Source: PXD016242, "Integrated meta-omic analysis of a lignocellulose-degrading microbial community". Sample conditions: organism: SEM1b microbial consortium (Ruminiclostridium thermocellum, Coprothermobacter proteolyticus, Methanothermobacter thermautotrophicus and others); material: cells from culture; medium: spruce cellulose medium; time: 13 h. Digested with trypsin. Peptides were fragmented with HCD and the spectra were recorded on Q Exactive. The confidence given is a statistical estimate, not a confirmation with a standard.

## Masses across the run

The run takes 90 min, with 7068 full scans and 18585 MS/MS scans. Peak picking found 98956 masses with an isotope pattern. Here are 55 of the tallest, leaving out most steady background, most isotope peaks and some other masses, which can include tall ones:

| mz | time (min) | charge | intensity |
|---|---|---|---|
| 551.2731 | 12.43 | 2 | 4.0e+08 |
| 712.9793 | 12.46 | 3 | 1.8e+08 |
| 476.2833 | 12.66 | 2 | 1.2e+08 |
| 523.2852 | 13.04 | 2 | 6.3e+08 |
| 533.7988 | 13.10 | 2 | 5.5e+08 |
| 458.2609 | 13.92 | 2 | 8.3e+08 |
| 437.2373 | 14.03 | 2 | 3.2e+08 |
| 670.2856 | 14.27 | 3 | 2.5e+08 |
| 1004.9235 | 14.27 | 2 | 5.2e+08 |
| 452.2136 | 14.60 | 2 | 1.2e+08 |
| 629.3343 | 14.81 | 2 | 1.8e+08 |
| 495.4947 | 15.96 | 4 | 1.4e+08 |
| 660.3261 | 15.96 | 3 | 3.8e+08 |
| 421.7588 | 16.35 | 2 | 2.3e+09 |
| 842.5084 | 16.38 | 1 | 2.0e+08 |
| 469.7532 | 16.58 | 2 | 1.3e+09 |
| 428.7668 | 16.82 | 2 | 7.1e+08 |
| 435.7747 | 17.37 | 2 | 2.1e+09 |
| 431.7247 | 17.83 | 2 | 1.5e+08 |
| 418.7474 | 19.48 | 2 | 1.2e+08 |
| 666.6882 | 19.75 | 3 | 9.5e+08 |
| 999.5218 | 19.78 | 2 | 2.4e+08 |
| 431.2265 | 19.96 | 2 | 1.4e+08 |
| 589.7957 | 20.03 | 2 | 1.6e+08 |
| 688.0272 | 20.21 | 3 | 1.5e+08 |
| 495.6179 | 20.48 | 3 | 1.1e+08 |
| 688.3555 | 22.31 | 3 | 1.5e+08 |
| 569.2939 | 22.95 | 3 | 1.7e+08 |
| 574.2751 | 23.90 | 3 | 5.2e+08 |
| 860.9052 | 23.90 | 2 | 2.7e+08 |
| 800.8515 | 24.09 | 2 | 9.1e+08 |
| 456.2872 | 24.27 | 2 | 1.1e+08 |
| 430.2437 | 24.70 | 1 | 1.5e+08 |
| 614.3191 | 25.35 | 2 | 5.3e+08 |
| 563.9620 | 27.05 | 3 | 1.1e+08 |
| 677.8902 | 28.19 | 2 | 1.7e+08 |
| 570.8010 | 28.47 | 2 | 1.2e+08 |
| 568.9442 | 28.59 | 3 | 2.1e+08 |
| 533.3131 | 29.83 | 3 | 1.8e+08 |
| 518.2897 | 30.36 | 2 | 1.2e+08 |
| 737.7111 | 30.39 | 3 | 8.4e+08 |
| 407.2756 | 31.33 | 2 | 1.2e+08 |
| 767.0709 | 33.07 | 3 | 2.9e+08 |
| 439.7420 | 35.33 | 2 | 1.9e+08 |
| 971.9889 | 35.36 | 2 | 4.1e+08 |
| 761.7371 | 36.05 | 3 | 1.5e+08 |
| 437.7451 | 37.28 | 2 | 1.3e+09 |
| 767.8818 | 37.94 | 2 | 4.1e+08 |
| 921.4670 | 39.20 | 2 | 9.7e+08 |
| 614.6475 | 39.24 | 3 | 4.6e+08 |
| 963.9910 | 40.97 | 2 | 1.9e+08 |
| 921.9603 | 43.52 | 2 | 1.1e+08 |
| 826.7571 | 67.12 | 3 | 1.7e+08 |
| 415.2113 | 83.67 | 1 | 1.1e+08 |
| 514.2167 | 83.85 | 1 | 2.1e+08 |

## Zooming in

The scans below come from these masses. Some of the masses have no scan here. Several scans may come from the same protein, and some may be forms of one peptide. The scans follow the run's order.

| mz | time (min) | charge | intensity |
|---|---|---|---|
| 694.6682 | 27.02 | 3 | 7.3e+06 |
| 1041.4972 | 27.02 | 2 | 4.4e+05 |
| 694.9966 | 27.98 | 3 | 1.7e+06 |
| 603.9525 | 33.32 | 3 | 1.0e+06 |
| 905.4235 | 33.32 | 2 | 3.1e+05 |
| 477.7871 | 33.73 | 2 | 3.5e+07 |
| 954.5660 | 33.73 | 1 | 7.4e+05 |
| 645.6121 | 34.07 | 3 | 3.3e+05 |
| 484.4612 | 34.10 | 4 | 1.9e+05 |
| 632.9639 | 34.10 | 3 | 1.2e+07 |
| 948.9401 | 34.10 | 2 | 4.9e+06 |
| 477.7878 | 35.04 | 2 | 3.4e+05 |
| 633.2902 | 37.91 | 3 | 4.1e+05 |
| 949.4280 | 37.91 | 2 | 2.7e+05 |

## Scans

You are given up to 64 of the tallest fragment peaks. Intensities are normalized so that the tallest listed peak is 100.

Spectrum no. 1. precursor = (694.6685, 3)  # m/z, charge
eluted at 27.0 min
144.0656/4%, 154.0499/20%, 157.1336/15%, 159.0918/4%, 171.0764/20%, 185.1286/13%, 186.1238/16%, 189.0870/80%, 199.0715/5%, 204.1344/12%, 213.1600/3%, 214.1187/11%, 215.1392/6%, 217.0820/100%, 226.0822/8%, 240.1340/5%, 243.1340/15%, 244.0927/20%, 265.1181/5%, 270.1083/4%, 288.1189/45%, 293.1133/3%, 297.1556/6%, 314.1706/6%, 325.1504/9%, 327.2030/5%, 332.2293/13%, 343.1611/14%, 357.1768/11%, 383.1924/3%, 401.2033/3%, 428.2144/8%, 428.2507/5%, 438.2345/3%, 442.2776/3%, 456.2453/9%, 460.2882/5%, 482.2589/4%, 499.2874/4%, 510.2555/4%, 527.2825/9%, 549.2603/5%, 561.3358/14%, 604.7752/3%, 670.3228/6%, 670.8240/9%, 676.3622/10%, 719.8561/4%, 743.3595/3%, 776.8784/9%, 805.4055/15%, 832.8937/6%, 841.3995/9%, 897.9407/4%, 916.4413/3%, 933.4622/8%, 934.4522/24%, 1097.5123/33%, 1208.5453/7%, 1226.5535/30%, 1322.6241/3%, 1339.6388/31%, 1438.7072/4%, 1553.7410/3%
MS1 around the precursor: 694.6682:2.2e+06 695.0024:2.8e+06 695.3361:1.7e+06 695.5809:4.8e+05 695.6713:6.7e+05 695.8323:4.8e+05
Matched peaks: y2 +GK 204.1344, y3 +K 332.2293, y4 +Q 460.2882, y5 +T 561.3358, y6 +D 676.3622, y7 +E 805.4055, y8 +E 934.4522, y9 +Y 1097.5123, y9^2+ 549.2603, y10 +E 1226.5535, y11 +L 1339.6388, y11^2+ 670.3228, y12 +V 1438.7072, y12^2+ 719.8561, y13^2+ +N 776.8784, y14^2+ +E 841.3995, y15^2+ +L 897.9407, y16^2+ +A 933.4622, b2 +SE 217.0820, b3 +A 288.1189, b4 +L 401.2033, b7 +ENV 743.3595, y2-H2O 186.1238, y4-H2O 442.2776, y8-H2O 916.4413, y10-H2O 1208.5453, y10-H2O^2+ 604.7752, y14-NH3^2+ 832.8937, b2-H2O 199.0715, b3-H2O 270.1083, b4-H2O 383.1924, a2 189.0870, internal-AL-CO 157.1336, internal-AL 185.1286, internal-VL 213.1600, internal-NV 214.1187, internal-LE-CO 215.1392, internal-EN-H2O 226.0822, internal-LE 243.1340, internal-EN 244.0927, internal-EY-CO 265.1181, internal-EY 293.1133, internal-EAL 314.1706, internal-ENV-H2O 325.1504, internal-NVL 327.2030, internal-ENV 343.1611, internal-LEN 357.1768, internal-ALEN 428.2144, internal-LENV 456.2453, y11^2+ isotope 670.8240
ID: SEALENVLEYEEDTQKGK
Confidence: 0.99
From: Chemotaxis protein CheW (Cthe_0809, A3DDL5, Acetivibrio thermocellus)

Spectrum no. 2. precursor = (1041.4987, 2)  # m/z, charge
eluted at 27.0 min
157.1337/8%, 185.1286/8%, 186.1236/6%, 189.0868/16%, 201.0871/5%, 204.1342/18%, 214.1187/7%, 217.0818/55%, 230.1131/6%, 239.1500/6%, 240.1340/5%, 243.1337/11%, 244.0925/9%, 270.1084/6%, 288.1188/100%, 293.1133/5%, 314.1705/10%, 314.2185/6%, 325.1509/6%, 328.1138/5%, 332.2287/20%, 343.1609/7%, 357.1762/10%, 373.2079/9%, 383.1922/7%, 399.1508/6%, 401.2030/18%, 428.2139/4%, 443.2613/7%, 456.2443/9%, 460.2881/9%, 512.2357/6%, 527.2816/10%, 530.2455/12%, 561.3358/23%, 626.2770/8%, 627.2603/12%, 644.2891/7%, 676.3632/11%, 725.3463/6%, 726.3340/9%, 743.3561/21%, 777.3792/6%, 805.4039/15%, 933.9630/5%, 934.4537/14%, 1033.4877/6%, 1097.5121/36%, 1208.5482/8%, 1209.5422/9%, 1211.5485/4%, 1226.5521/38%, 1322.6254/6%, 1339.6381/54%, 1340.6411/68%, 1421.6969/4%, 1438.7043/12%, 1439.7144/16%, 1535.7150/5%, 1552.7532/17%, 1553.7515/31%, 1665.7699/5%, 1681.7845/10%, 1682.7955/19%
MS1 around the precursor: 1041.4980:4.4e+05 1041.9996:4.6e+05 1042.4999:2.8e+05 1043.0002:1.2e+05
Same neutral mass as scan 1, at another charge and at about the same time. Recurring here: that scan's y5, y6, y7, y8, y9, y10, y11 and y12.
Matched peaks: y2 +GK 204.1342, y3 +K 332.2287, y4 +Q 460.2881, y5 +T 561.3358, y6 +D 676.3632, y7 +E 805.4039, y8 +E 934.4537, y9 +Y 1097.5121, y10 +E 1226.5521, y11 +L 1339.6381, y12 +V 1438.7043, y13 +N 1552.7532, y14 +E 1681.7845, b2 +SE 217.0818, b3 +A 288.1188, b4 +L 401.2030, b5 +E 530.2455, b6 +N 644.2891, b7 +V 743.3561, y2-H2O 186.1236, y3-H2O 314.2185, y4-NH3 443.2613, y10-H2O 1208.5482, y13-NH3 1535.7150, b3-H2O 270.1084, b4-H2O 383.1922, b5-H2O 512.2357, b6-H2O 626.2770, b6-NH3 627.2603, b7-H2O 725.3463, b7-NH3 726.3340, a2 189.0868, a4 373.2079, internal-AL-CO 157.1337, internal-AL 185.1286, internal-EA 201.0871, internal-NV 214.1187, internal-TQ 230.1131, internal-LE 243.1337, internal-EN 244.0925, internal-EY 293.1133, internal-EAL 314.1705, internal-ENV-H2O 325.1509, internal-ENV 343.1609, internal-LEN 357.1762, internal-ALEN 428.2139, internal-LENV 456.2443, y10-H2O isotope 1209.5422, y11 isotope 1340.6411, y12 isotope 1439.7144, y13 isotope 1553.7515, y14 isotope 1682.7955
ID: SEALENVLEYEEDTQKGK
Confidence: 0.99
From: Chemotaxis protein CheW (Cthe_0809, A3DDL5, Acetivibrio thermocellus)

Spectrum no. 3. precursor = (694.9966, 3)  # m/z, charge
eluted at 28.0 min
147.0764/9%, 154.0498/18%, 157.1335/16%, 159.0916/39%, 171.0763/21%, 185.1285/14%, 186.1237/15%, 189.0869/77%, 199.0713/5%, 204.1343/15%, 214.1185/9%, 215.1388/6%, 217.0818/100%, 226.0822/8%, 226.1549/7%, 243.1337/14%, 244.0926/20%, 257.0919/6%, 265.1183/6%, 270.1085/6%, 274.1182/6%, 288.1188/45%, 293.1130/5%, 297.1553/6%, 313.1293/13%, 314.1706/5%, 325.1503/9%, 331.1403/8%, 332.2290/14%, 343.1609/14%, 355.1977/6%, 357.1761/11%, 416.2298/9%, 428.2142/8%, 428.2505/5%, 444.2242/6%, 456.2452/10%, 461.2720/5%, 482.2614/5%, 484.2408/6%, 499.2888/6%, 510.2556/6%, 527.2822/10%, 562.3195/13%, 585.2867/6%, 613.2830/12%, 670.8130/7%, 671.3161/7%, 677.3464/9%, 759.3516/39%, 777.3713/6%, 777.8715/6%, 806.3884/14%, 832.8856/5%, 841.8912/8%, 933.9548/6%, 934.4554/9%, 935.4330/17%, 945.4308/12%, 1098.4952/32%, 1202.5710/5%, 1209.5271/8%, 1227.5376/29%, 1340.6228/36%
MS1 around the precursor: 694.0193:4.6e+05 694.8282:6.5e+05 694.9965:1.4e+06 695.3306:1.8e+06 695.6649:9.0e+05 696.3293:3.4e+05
Against scan 1, this peptide measures about 0.98 Da heavier. The peaks in common include that scan's b2, b3, y2 and y3. Moved by the same mass: scan 1's y4 to 461.2720, y5 to 562.3195, y6 to 677.3464, y7 to 806.3884, y8 to 935.4330.
Matched peaks: y2 +GK 204.1343, y3 +K 332.2290, y4 +Q(deam) 461.2720, y5 +T 562.3195, y6 +D 677.3464, y7 +E 806.3884, y8 +E 935.4330, y9 +Y 1098.4952, y10 +E 1227.5376, y11 +L 1340.6228, y11^2+ 670.8130, y13^2+ +NV 777.3713, y14^2+ +E 841.8912, y16^2+ +AL 933.9548, b2 +SE 217.0818, b3 +A 288.1188, y2-H2O 186.1237, y10-H2O 1209.5271, y14-H2O^2+ 832.8856, b2-H2O 199.0713, b3-H2O 270.1085, a2 189.0869, internal-AL-CO 157.1335, internal-AL 185.1285, internal-NV 214.1185, internal-LE-CO 215.1388, internal-EN-H2O 226.0822, internal-LE 243.1337, internal-EN 244.0926, internal-EY-CO 265.1183, internal-EY 293.1130, internal-EAL 314.1706, internal-ENV-H2O 325.1503, internal-ENV 343.1609, internal-LEN 357.1761, internal-ALEN 428.2142, internal-LENV 456.2452, y11^2+ isotope 671.3161, y13^2+ isotope 777.8715, y16^2+ isotope 934.4554
ID: SEALENVLEYEEDTQ(deam)KGK
Confidence: 0.99
From: Chemotaxis protein CheW (Cthe_0809, A3DDL5, Acetivibrio thermocellus)

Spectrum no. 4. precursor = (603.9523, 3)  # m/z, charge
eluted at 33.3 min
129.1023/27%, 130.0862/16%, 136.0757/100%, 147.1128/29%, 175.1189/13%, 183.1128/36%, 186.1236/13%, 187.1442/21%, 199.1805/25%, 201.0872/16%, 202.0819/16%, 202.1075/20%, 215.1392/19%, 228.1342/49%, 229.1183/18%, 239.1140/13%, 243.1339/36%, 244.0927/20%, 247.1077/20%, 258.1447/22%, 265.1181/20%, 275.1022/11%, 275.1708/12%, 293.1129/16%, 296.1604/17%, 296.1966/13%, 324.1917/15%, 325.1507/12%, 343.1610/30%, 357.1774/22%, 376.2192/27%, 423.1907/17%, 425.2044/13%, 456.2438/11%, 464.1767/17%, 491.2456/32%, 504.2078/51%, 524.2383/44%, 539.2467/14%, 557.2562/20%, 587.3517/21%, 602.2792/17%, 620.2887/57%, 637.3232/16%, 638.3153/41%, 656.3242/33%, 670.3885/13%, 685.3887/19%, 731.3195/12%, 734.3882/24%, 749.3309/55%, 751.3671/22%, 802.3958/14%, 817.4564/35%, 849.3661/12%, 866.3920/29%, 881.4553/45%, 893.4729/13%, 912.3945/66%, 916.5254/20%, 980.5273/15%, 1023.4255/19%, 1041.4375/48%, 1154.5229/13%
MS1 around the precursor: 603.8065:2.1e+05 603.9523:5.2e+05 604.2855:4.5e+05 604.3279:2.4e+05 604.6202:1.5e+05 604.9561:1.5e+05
Matched peaks: y1 +K 147.1128, y2 +Q 275.1708, y3 +T 376.2192, y4 +D 491.2456, y5 +E 620.2887, y6 +E 749.3309, y7 +Y 912.3945, y8 +E 1041.4375, y9 +L 1154.5229, b2 +EA 201.0872, b5 +LEN 557.2562, b6 +V 656.3242, y1-H2O 129.1023, y1-NH3 130.0862, y2-NH3 258.1447, y5-H2O 602.2792, y6-H2O 731.3195, y8-H2O 1023.4255, b3-H2O 296.1604, b4-H2O 425.2044, b5-H2O 539.2467, b6-H2O 638.3153, internal-LE-CO 215.1392, internal-LE 243.1339, internal-EN 244.0927, internal-EY-CO 265.1181, internal-EY-H2O 275.1022, internal-EY 293.1129, internal-ENV-H2O 325.1507, internal-ENV 343.1610, internal-LEN 357.1774, internal-LENV 456.2438, imm(Y) 136.0757
ID: EALENVLEYEEDTQK
Confidence: 0.99
From: Chemotaxis protein CheW (Cthe_0809, A3DDL5, Acetivibrio thermocellus)

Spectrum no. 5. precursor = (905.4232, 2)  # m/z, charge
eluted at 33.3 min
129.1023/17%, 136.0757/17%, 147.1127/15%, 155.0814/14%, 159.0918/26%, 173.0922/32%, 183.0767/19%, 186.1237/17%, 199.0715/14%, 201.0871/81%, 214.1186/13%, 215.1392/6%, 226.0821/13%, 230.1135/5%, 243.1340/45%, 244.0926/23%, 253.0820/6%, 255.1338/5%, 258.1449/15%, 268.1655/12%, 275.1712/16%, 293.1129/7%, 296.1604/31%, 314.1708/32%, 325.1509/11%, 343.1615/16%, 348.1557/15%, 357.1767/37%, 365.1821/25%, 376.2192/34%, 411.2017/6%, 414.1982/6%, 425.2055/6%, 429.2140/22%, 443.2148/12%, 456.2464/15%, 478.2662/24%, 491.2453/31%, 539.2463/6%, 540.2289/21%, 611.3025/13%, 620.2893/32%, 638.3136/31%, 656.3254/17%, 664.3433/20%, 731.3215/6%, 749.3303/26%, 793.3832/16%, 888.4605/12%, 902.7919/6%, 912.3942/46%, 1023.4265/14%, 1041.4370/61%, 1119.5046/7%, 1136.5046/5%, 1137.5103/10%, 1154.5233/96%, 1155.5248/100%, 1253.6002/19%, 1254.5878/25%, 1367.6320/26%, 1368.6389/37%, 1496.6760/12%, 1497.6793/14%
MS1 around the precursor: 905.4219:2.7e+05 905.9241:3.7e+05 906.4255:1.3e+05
Same neutral mass as scan 4, in a different charge state and at about the same time. Shared peaks include that scan's y2, y3, y4, y5, y6, y7, y8 and y9.
Matched peaks: y1 +K 147.1127, y2 +Q 275.1712, y3 +T 376.2192, y4 +D 491.2453, y5 +E 620.2893, y6 +E 749.3303, y7 +Y 912.3942, y8 +E 1041.4370, y9 +L 1154.5233, y10 +V 1253.6002, y11 +N 1367.6320, y12 +E 1496.6760, b2 +EA 201.0871, b3 +L 314.1708, b4 +E 443.2148, b6 +NV 656.3254, y1-H2O 129.1023, y2-NH3 258.1449, y6-H2O 731.3215, y8-H2O 1023.4265, y9-H2O 1136.5046, b2-H2O 183.0767, b3-H2O 296.1604, b4-H2O 425.2055, b5-H2O 539.2463, b5-NH3 540.2289, b6-H2O 638.3136, a2 173.0922, internal-NV-CO 186.1237, internal-NV 214.1186, internal-LE-CO 215.1392, internal-EN-H2O 226.0821, internal-TQ 230.1135, internal-LE 243.1340, internal-EN 244.0926, internal-EY 293.1129, internal-ENV-H2O 325.1509, internal-ENV 343.1615, internal-LEN 357.1767, internal-LENV 456.2464, imm(Y) 136.0757, y9 isotope 1155.5248, y11 isotope 1368.6389, y12 isotope 1497.6793
ID: EALENVLEYEEDTQK
Confidence: 0.99
From: Chemotaxis protein CheW (Cthe_0809, A3DDL5, Acetivibrio thermocellus)

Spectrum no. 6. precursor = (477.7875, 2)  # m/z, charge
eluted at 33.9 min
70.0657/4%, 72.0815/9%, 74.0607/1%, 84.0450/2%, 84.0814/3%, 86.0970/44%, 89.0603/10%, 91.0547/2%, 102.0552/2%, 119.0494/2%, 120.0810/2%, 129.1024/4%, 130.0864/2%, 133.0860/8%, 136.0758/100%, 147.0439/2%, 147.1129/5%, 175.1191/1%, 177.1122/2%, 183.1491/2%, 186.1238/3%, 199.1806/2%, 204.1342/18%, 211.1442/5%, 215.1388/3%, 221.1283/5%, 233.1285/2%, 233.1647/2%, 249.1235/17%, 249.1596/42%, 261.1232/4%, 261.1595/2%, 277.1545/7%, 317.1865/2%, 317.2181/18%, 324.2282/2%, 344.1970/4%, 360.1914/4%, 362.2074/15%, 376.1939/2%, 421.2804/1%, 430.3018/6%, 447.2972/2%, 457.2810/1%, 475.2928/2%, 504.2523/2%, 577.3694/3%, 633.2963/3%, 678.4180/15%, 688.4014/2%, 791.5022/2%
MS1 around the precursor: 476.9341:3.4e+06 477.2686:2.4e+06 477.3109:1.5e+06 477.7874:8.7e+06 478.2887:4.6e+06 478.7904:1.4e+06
Matched peaks: y1 +K 147.1129, y2 +G 204.1342, y3 +I 317.2181, y4 +I 430.3018, y5 +F 577.3694, y6 +T 678.4180, y7 +L 791.5022, b2 +YL 277.1545, y1-H2O 129.1024, y1-NH3 130.0864, y2-H2O 186.1238, b3-H2O 360.1914, a2 249.1596, internal-LT 215.1388, internal-TF-CO 221.1283, internal-FI-CO 233.1647, internal-TF 249.1235, internal-FI 261.1595, internal-LTF-H2O 344.1970, internal-LTF 362.2074, internal-LTFI 475.2928, imm(T) 74.0607, imm(K-NH3) 84.0814, imm(L/I) 86.0970, imm(F) 120.0810, imm(Y) 136.0758
ID: YLTFIIGK
Confidence: 0.99
From: Chemotaxis protein CheW (Cthe_0809, A3DDL5, Acetivibrio thermocellus)

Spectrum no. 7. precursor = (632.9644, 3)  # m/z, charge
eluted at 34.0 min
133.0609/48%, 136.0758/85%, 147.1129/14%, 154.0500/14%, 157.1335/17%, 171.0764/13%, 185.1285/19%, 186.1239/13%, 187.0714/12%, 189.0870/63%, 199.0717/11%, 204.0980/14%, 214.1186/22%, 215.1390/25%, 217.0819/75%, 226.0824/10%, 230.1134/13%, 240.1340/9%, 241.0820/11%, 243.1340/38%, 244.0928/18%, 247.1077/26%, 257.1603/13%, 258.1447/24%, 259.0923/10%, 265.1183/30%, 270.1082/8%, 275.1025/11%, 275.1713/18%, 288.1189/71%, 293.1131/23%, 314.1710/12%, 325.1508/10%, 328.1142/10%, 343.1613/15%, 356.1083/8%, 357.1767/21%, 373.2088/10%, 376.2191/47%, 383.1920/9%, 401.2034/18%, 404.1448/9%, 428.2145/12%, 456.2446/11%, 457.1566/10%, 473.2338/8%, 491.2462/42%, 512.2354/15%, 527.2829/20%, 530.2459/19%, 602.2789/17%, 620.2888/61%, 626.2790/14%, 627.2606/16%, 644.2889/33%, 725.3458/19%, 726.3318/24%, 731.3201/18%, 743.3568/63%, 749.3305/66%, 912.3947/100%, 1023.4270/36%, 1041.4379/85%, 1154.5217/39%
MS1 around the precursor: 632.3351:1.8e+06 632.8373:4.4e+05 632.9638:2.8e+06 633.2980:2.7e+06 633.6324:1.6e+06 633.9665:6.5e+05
Relative to scan 4, the neutral mass is about 87.04 Da heavier. Recurring here: that scan's y2, y3, y4, y5, y6, y7, y8 and y9. Moved by the same mass: that scan's b2 to 288.1189 (b3 here), b5 to 644.2889 (b6 here), b6 to 743.3568 (b7 here).
Matched peaks: y1 +K 147.1129, y2 +Q 275.1713, y3 +T 376.2191, y4 +D 491.2462, y5 +E 620.2888, y6 +E 749.3305, y7 +Y 912.3947, y8 +E 1041.4379, y9 +L 1154.5217, b2 +SE 217.0819, b3 +A 288.1189, b4 +L 401.2034, b5 +E 530.2459, b6 +N 644.2889, b7 +V 743.3568, y2-H2O 257.1603, y2-NH3 258.1447, y4-H2O 473.2338, y5-H2O 602.2789, y6-H2O 731.3201, y8-H2O 1023.4270, b2-H2O 199.0717, b3-H2O 270.1082, b4-H2O 383.1920, b5-H2O 512.2354, b6-H2O 626.2790, b6-NH3 627.2606, b7-H2O 725.3458, b7-NH3 726.3318, a2 189.0870, a4 373.2088, internal-AL-CO 157.1335, internal-AL 185.1285, internal-NV-CO 186.1239, internal-NV 214.1186, internal-LE-CO 215.1390, internal-EN-H2O 226.0824, internal-TQ 230.1134, internal-EE-H2O 241.0820, internal-LE 243.1340, internal-EN 244.0928, internal-EE 259.0923, internal-EY-CO 265.1183, internal-EY-H2O 275.1025, internal-EY 293.1131, internal-EAL 314.1710, internal-ENV-H2O 325.1508, internal-ENV 343.1613, internal-LEN 357.1767, internal-ALEN 428.2145, internal-LENV 456.2446, imm(Y) 136.0758
ID: SEALENVLEYEEDTQK
Confidence: 0.99
From: Chemotaxis protein CheW (Cthe_0809, A3DDL5, Acetivibrio thermocellus)

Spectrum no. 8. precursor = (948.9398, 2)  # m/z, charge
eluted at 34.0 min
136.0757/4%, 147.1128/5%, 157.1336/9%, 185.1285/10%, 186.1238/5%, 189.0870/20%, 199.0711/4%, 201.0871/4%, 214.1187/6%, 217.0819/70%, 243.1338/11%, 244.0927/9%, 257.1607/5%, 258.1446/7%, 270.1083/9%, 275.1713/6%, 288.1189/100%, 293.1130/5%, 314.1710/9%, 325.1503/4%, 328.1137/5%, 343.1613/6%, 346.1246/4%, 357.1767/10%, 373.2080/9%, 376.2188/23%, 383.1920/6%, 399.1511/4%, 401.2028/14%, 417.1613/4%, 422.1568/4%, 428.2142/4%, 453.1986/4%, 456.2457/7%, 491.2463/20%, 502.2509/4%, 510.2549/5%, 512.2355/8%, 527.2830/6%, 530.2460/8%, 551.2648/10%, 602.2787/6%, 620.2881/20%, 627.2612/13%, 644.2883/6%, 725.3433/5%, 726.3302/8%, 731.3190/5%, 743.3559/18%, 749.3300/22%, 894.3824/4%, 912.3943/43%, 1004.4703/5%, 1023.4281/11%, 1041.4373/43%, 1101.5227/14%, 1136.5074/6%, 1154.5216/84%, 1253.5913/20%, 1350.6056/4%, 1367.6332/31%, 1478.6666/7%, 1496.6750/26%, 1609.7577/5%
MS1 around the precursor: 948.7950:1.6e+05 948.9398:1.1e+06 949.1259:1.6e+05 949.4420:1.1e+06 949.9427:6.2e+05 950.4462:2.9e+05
The same neutral mass as scan 7, at another charge and at about the same time. Recurring here: that scan's y2, y3, y4, y5, y6, y7, y8 and y9.
Matched peaks: y1 +K 147.1128, y2 +Q 275.1713, y3 +T 376.2188, y4 +D 491.2463, y5 +E 620.2881, y6 +E 749.3300, y7 +Y 912.3943, y8 +E 1041.4373, y9 +L 1154.5216, y10 +V 1253.5913, y11 +N 1367.6332, y12 +E 1496.6750, y13 +L 1609.7577, b2 +SE 217.0819, b3 +A 288.1189, b4 +L 401.2028, b5 +E 530.2460, b6 +N 644.2883, b7 +V 743.3559, y2-H2O 257.1607, y2-NH3 258.1446, y5-H2O 602.2787, y6-H2O 731.3190, y7-H2O 894.3824, y8-H2O 1023.4281, y9-H2O 1136.5074, y11-NH3 1350.6056, y12-H2O 1478.6666, b2-H2O 199.0711, b3-H2O 270.1083, b4-H2O 383.1920, b5-H2O 512.2355, b6-NH3 627.2612, b7-H2O 725.3433, b7-NH3 726.3302, a2 189.0870, a4 373.2080, a5 502.2509, internal-AL-CO 157.1336, internal-AL 185.1285, internal-NV-CO 186.1238, internal-EA 201.0871, internal-NV 214.1187, internal-LE 243.1338, internal-EN 244.0927, internal-EY 293.1130, internal-EAL 314.1710, internal-ENV-H2O 325.1503, internal-EDT-H2O 328.1137, internal-ENV 343.1613, internal-EDT 346.1246, internal-LEN 357.1767, internal-EYE 422.1568, internal-ALEN 428.2142, internal-LENV 456.2457, imm(Y) 136.0757
ID: SEALENVLEYEEDTQK
Confidence: 0.99
From: Chemotaxis protein CheW (Cthe_0809, A3DDL5, Acetivibrio thermocellus)

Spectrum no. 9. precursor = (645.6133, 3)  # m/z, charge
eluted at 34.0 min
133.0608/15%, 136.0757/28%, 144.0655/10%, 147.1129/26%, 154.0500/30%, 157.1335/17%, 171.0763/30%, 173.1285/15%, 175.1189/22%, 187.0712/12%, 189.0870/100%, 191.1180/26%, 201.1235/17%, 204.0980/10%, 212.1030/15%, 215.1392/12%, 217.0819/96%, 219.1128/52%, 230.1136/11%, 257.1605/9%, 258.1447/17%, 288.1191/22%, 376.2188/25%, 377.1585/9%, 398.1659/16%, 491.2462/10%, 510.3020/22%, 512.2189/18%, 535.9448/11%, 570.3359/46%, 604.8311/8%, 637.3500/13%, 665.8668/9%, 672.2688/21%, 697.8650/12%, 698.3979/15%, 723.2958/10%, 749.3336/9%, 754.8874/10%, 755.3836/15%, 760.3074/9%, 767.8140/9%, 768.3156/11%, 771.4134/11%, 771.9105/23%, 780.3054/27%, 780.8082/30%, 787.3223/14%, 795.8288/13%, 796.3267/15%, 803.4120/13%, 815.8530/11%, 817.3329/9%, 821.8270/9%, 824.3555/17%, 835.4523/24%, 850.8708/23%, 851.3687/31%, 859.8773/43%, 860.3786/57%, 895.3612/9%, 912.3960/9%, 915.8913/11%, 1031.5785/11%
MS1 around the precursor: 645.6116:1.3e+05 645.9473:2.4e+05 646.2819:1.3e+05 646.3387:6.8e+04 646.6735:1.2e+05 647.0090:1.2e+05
Against scan 7, this peptide measures about 37.95 Da heavier. The peaks in common include scan 7's b2, b3, y1, y3, y4, y6 and y7.
Matched peaks: y1 +K 147.1129, y3 +TQ 376.2188, y4 +D 491.2462, y6 +EE 749.3336, y7 +Y 912.3960, y12^2+ 767.8140, y13^2+ +L 824.3555, y14^2+ +A 859.8773, b2 +SE 217.0819, b3 +A 288.1191, y2-H2O 257.1605, y2-NH3 258.1447, y7-NH3 895.3612, y8-H2O^2+ 512.2189, y14-H2O^2+ 850.8708, y14-NH3^2+ 851.3687, y15-NH3^2+ 915.8913, a2 189.0870, imm(Y) 136.0757, y12^2+ isotope 768.3156, y14^2+ isotope 860.3786
ID: SEALENVLEYEEDTQK with a calcium ion in place of two protons (+37.947 Da); the site is not settled
Confidence: 0.90
From: Chemotaxis protein CheW (Cthe_0809, A3DDL5, Acetivibrio thermocellus)

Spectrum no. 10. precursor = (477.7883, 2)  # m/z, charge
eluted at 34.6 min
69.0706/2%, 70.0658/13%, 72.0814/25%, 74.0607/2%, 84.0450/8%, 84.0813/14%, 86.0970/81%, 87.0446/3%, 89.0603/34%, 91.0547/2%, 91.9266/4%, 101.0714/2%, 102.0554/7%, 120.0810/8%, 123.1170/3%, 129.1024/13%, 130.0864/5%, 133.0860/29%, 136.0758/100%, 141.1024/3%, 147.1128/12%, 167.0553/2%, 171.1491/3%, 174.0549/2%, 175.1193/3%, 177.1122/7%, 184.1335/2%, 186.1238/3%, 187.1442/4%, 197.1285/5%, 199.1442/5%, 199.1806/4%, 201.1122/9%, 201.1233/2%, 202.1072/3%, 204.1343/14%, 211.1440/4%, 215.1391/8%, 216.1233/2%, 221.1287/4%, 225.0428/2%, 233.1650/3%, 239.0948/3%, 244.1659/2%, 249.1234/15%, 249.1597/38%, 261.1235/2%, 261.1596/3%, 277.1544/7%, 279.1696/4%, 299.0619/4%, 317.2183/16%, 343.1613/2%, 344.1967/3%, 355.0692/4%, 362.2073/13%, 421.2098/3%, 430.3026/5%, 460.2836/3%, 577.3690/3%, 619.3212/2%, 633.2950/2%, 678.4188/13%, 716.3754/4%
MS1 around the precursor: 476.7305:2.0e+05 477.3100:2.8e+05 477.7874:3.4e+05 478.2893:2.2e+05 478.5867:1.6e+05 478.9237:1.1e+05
Same precursor as scan 6. The peaks in common include that scan's b2, y1, y2, y3, y4, y5 and y6.
Matched peaks: y1 +K 147.1128, y2 +G 204.1343, y3 +I 317.2183, y4 +I 430.3026, y5 +F 577.3690, y6 +T 678.4188, b2 +YL 277.1544, y1-H2O 129.1024, y1-NH3 130.0864, y2-H2O 186.1238, a2 249.1597, internal-LT-CO 187.1442, internal-LT-H2O 197.1285, internal-LT 215.1391, internal-TF-CO 221.1287, internal-FI-CO 233.1650, internal-TF 249.1234, internal-FI 261.1596, internal-LTF-H2O 344.1967, internal-LTF 362.2073, imm(T) 74.0607, imm(K-NH3) 84.0813, imm(L/I) 86.0970, imm(F) 120.0810, imm(Y) 136.0758
ID: YLTFIIGK
Confidence: 0.99
From: Chemotaxis protein CheW (Cthe_0809, A3DDL5, Acetivibrio thermocellus)

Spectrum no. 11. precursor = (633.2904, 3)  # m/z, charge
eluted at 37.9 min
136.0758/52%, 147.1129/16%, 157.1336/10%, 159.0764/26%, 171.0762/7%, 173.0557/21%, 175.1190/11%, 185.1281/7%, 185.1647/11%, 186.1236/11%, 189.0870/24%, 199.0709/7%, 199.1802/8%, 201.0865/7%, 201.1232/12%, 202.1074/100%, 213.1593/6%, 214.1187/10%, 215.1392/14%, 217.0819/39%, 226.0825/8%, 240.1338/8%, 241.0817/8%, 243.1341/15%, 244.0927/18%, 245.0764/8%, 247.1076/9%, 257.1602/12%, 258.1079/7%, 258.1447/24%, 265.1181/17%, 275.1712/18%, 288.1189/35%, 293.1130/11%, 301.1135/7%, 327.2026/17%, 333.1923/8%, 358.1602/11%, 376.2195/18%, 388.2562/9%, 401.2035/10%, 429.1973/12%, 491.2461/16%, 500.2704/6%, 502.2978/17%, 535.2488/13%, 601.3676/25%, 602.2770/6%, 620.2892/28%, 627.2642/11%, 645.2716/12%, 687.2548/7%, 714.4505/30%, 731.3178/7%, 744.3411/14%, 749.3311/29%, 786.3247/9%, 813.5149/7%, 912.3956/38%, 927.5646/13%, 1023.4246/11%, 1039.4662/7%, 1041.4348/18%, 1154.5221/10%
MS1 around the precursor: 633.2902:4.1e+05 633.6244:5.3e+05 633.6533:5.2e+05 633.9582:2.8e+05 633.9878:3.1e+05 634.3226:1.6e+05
Compared with scan 7, the neutral mass is about 0.98 Da heavier. Shared peaks include scan 7's y2, y3, y4, y5, y6, y7, y8 and y9. Moved by the same mass: that scan's b6 to 645.2716, b7 to 744.3411.
Matched peaks: y1 +K 147.1129, y2 +Q 275.1712, y3 +T 376.2195, y4 +D 491.2461, y5 +E 620.2892, y6 +E 749.3311, y7 +Y 912.3956, y8 +E 1041.4348, y9 +L 1154.5221, b2 +SE 217.0819, b3 +A 288.1189, b4 +L 401.2035, b6 +EN(deam) 645.2716, b7 +V 744.3411, y2-H2O 257.1602, y2-NH3 258.1447, y5-H2O 602.2770, y6-H2O 731.3178, y8-H2O 1023.4246, b2-H2O 199.0709, b6-H2O 627.2642, a2 189.0870, internal-AL-CO 157.1336, internal-AL 185.1281, internal-VL-CO 185.1647, internal-EA 201.0865, internal-VL 213.1593, internal-LE-CO 215.1392, internal-LE 243.1341, internal-EN(deam) 245.0764, internal-EY-CO 265.1181, internal-EY 293.1130, internal-LEN(deam) 358.1602, internal-ALEN(deam) 429.1973, imm(Y) 136.0758
ID: SEALEN(deam)VLEYEEDTQK
Confidence: 0.98
From: Chemotaxis protein CheW (Cthe_0809, A3DDL5, Acetivibrio thermocellus)

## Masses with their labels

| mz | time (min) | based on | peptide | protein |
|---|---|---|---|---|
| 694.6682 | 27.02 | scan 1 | SEALENVLEYEEDTQKGK | Chemotaxis protein CheW (A3DDL5) |
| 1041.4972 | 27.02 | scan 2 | SEALENVLEYEEDTQKGK | Chemotaxis protein CheW (A3DDL5) |
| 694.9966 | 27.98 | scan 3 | SEALENVLEYEEDTQ(deam)KGK | Chemotaxis protein CheW (A3DDL5) |
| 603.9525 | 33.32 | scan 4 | EALENVLEYEEDTQK | Chemotaxis protein CheW (A3DDL5) |
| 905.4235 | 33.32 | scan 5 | EALENVLEYEEDTQK | Chemotaxis protein CheW (A3DDL5) |
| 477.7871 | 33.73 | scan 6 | YLTFIIGK | Chemotaxis protein CheW (A3DDL5) |
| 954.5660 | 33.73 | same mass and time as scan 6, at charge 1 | YLTFIIGK | Chemotaxis protein CheW (A3DDL5) |
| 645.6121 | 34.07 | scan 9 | SEALENVLEYEEDTQK + a calcium ion in place of two protons (+37.947 Da) (site open) | Chemotaxis protein CheW (A3DDL5) |
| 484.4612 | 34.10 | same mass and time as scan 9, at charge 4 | SEALENVLEYEEDTQK + a calcium ion in place of two protons (+37.947 Da) (site open) | Chemotaxis protein CheW (A3DDL5) |
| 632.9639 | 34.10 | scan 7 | SEALENVLEYEEDTQK | Chemotaxis protein CheW (A3DDL5) |
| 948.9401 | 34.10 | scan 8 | SEALENVLEYEEDTQK | Chemotaxis protein CheW (A3DDL5) |
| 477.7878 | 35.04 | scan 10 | YLTFIIGK | Chemotaxis protein CheW (A3DDL5) |
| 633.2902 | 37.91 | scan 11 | SEALEN(deam)VLEYEEDTQK | Chemotaxis protein CheW (A3DDL5) |
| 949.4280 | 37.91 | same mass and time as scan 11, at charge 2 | SEALEN(deam)VLEYEEDTQK | Chemotaxis protein CheW (A3DDL5) |

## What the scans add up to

- Scans 1, 2, 3, 4, 5, 6, 7, 8, 9, 10 and 11: 4 peptides of Chemotaxis protein CheW (Cthe_0809, A3DDL5, Acetivibrio thermocellus). These scans cover residues 2-27 of its 163 residues.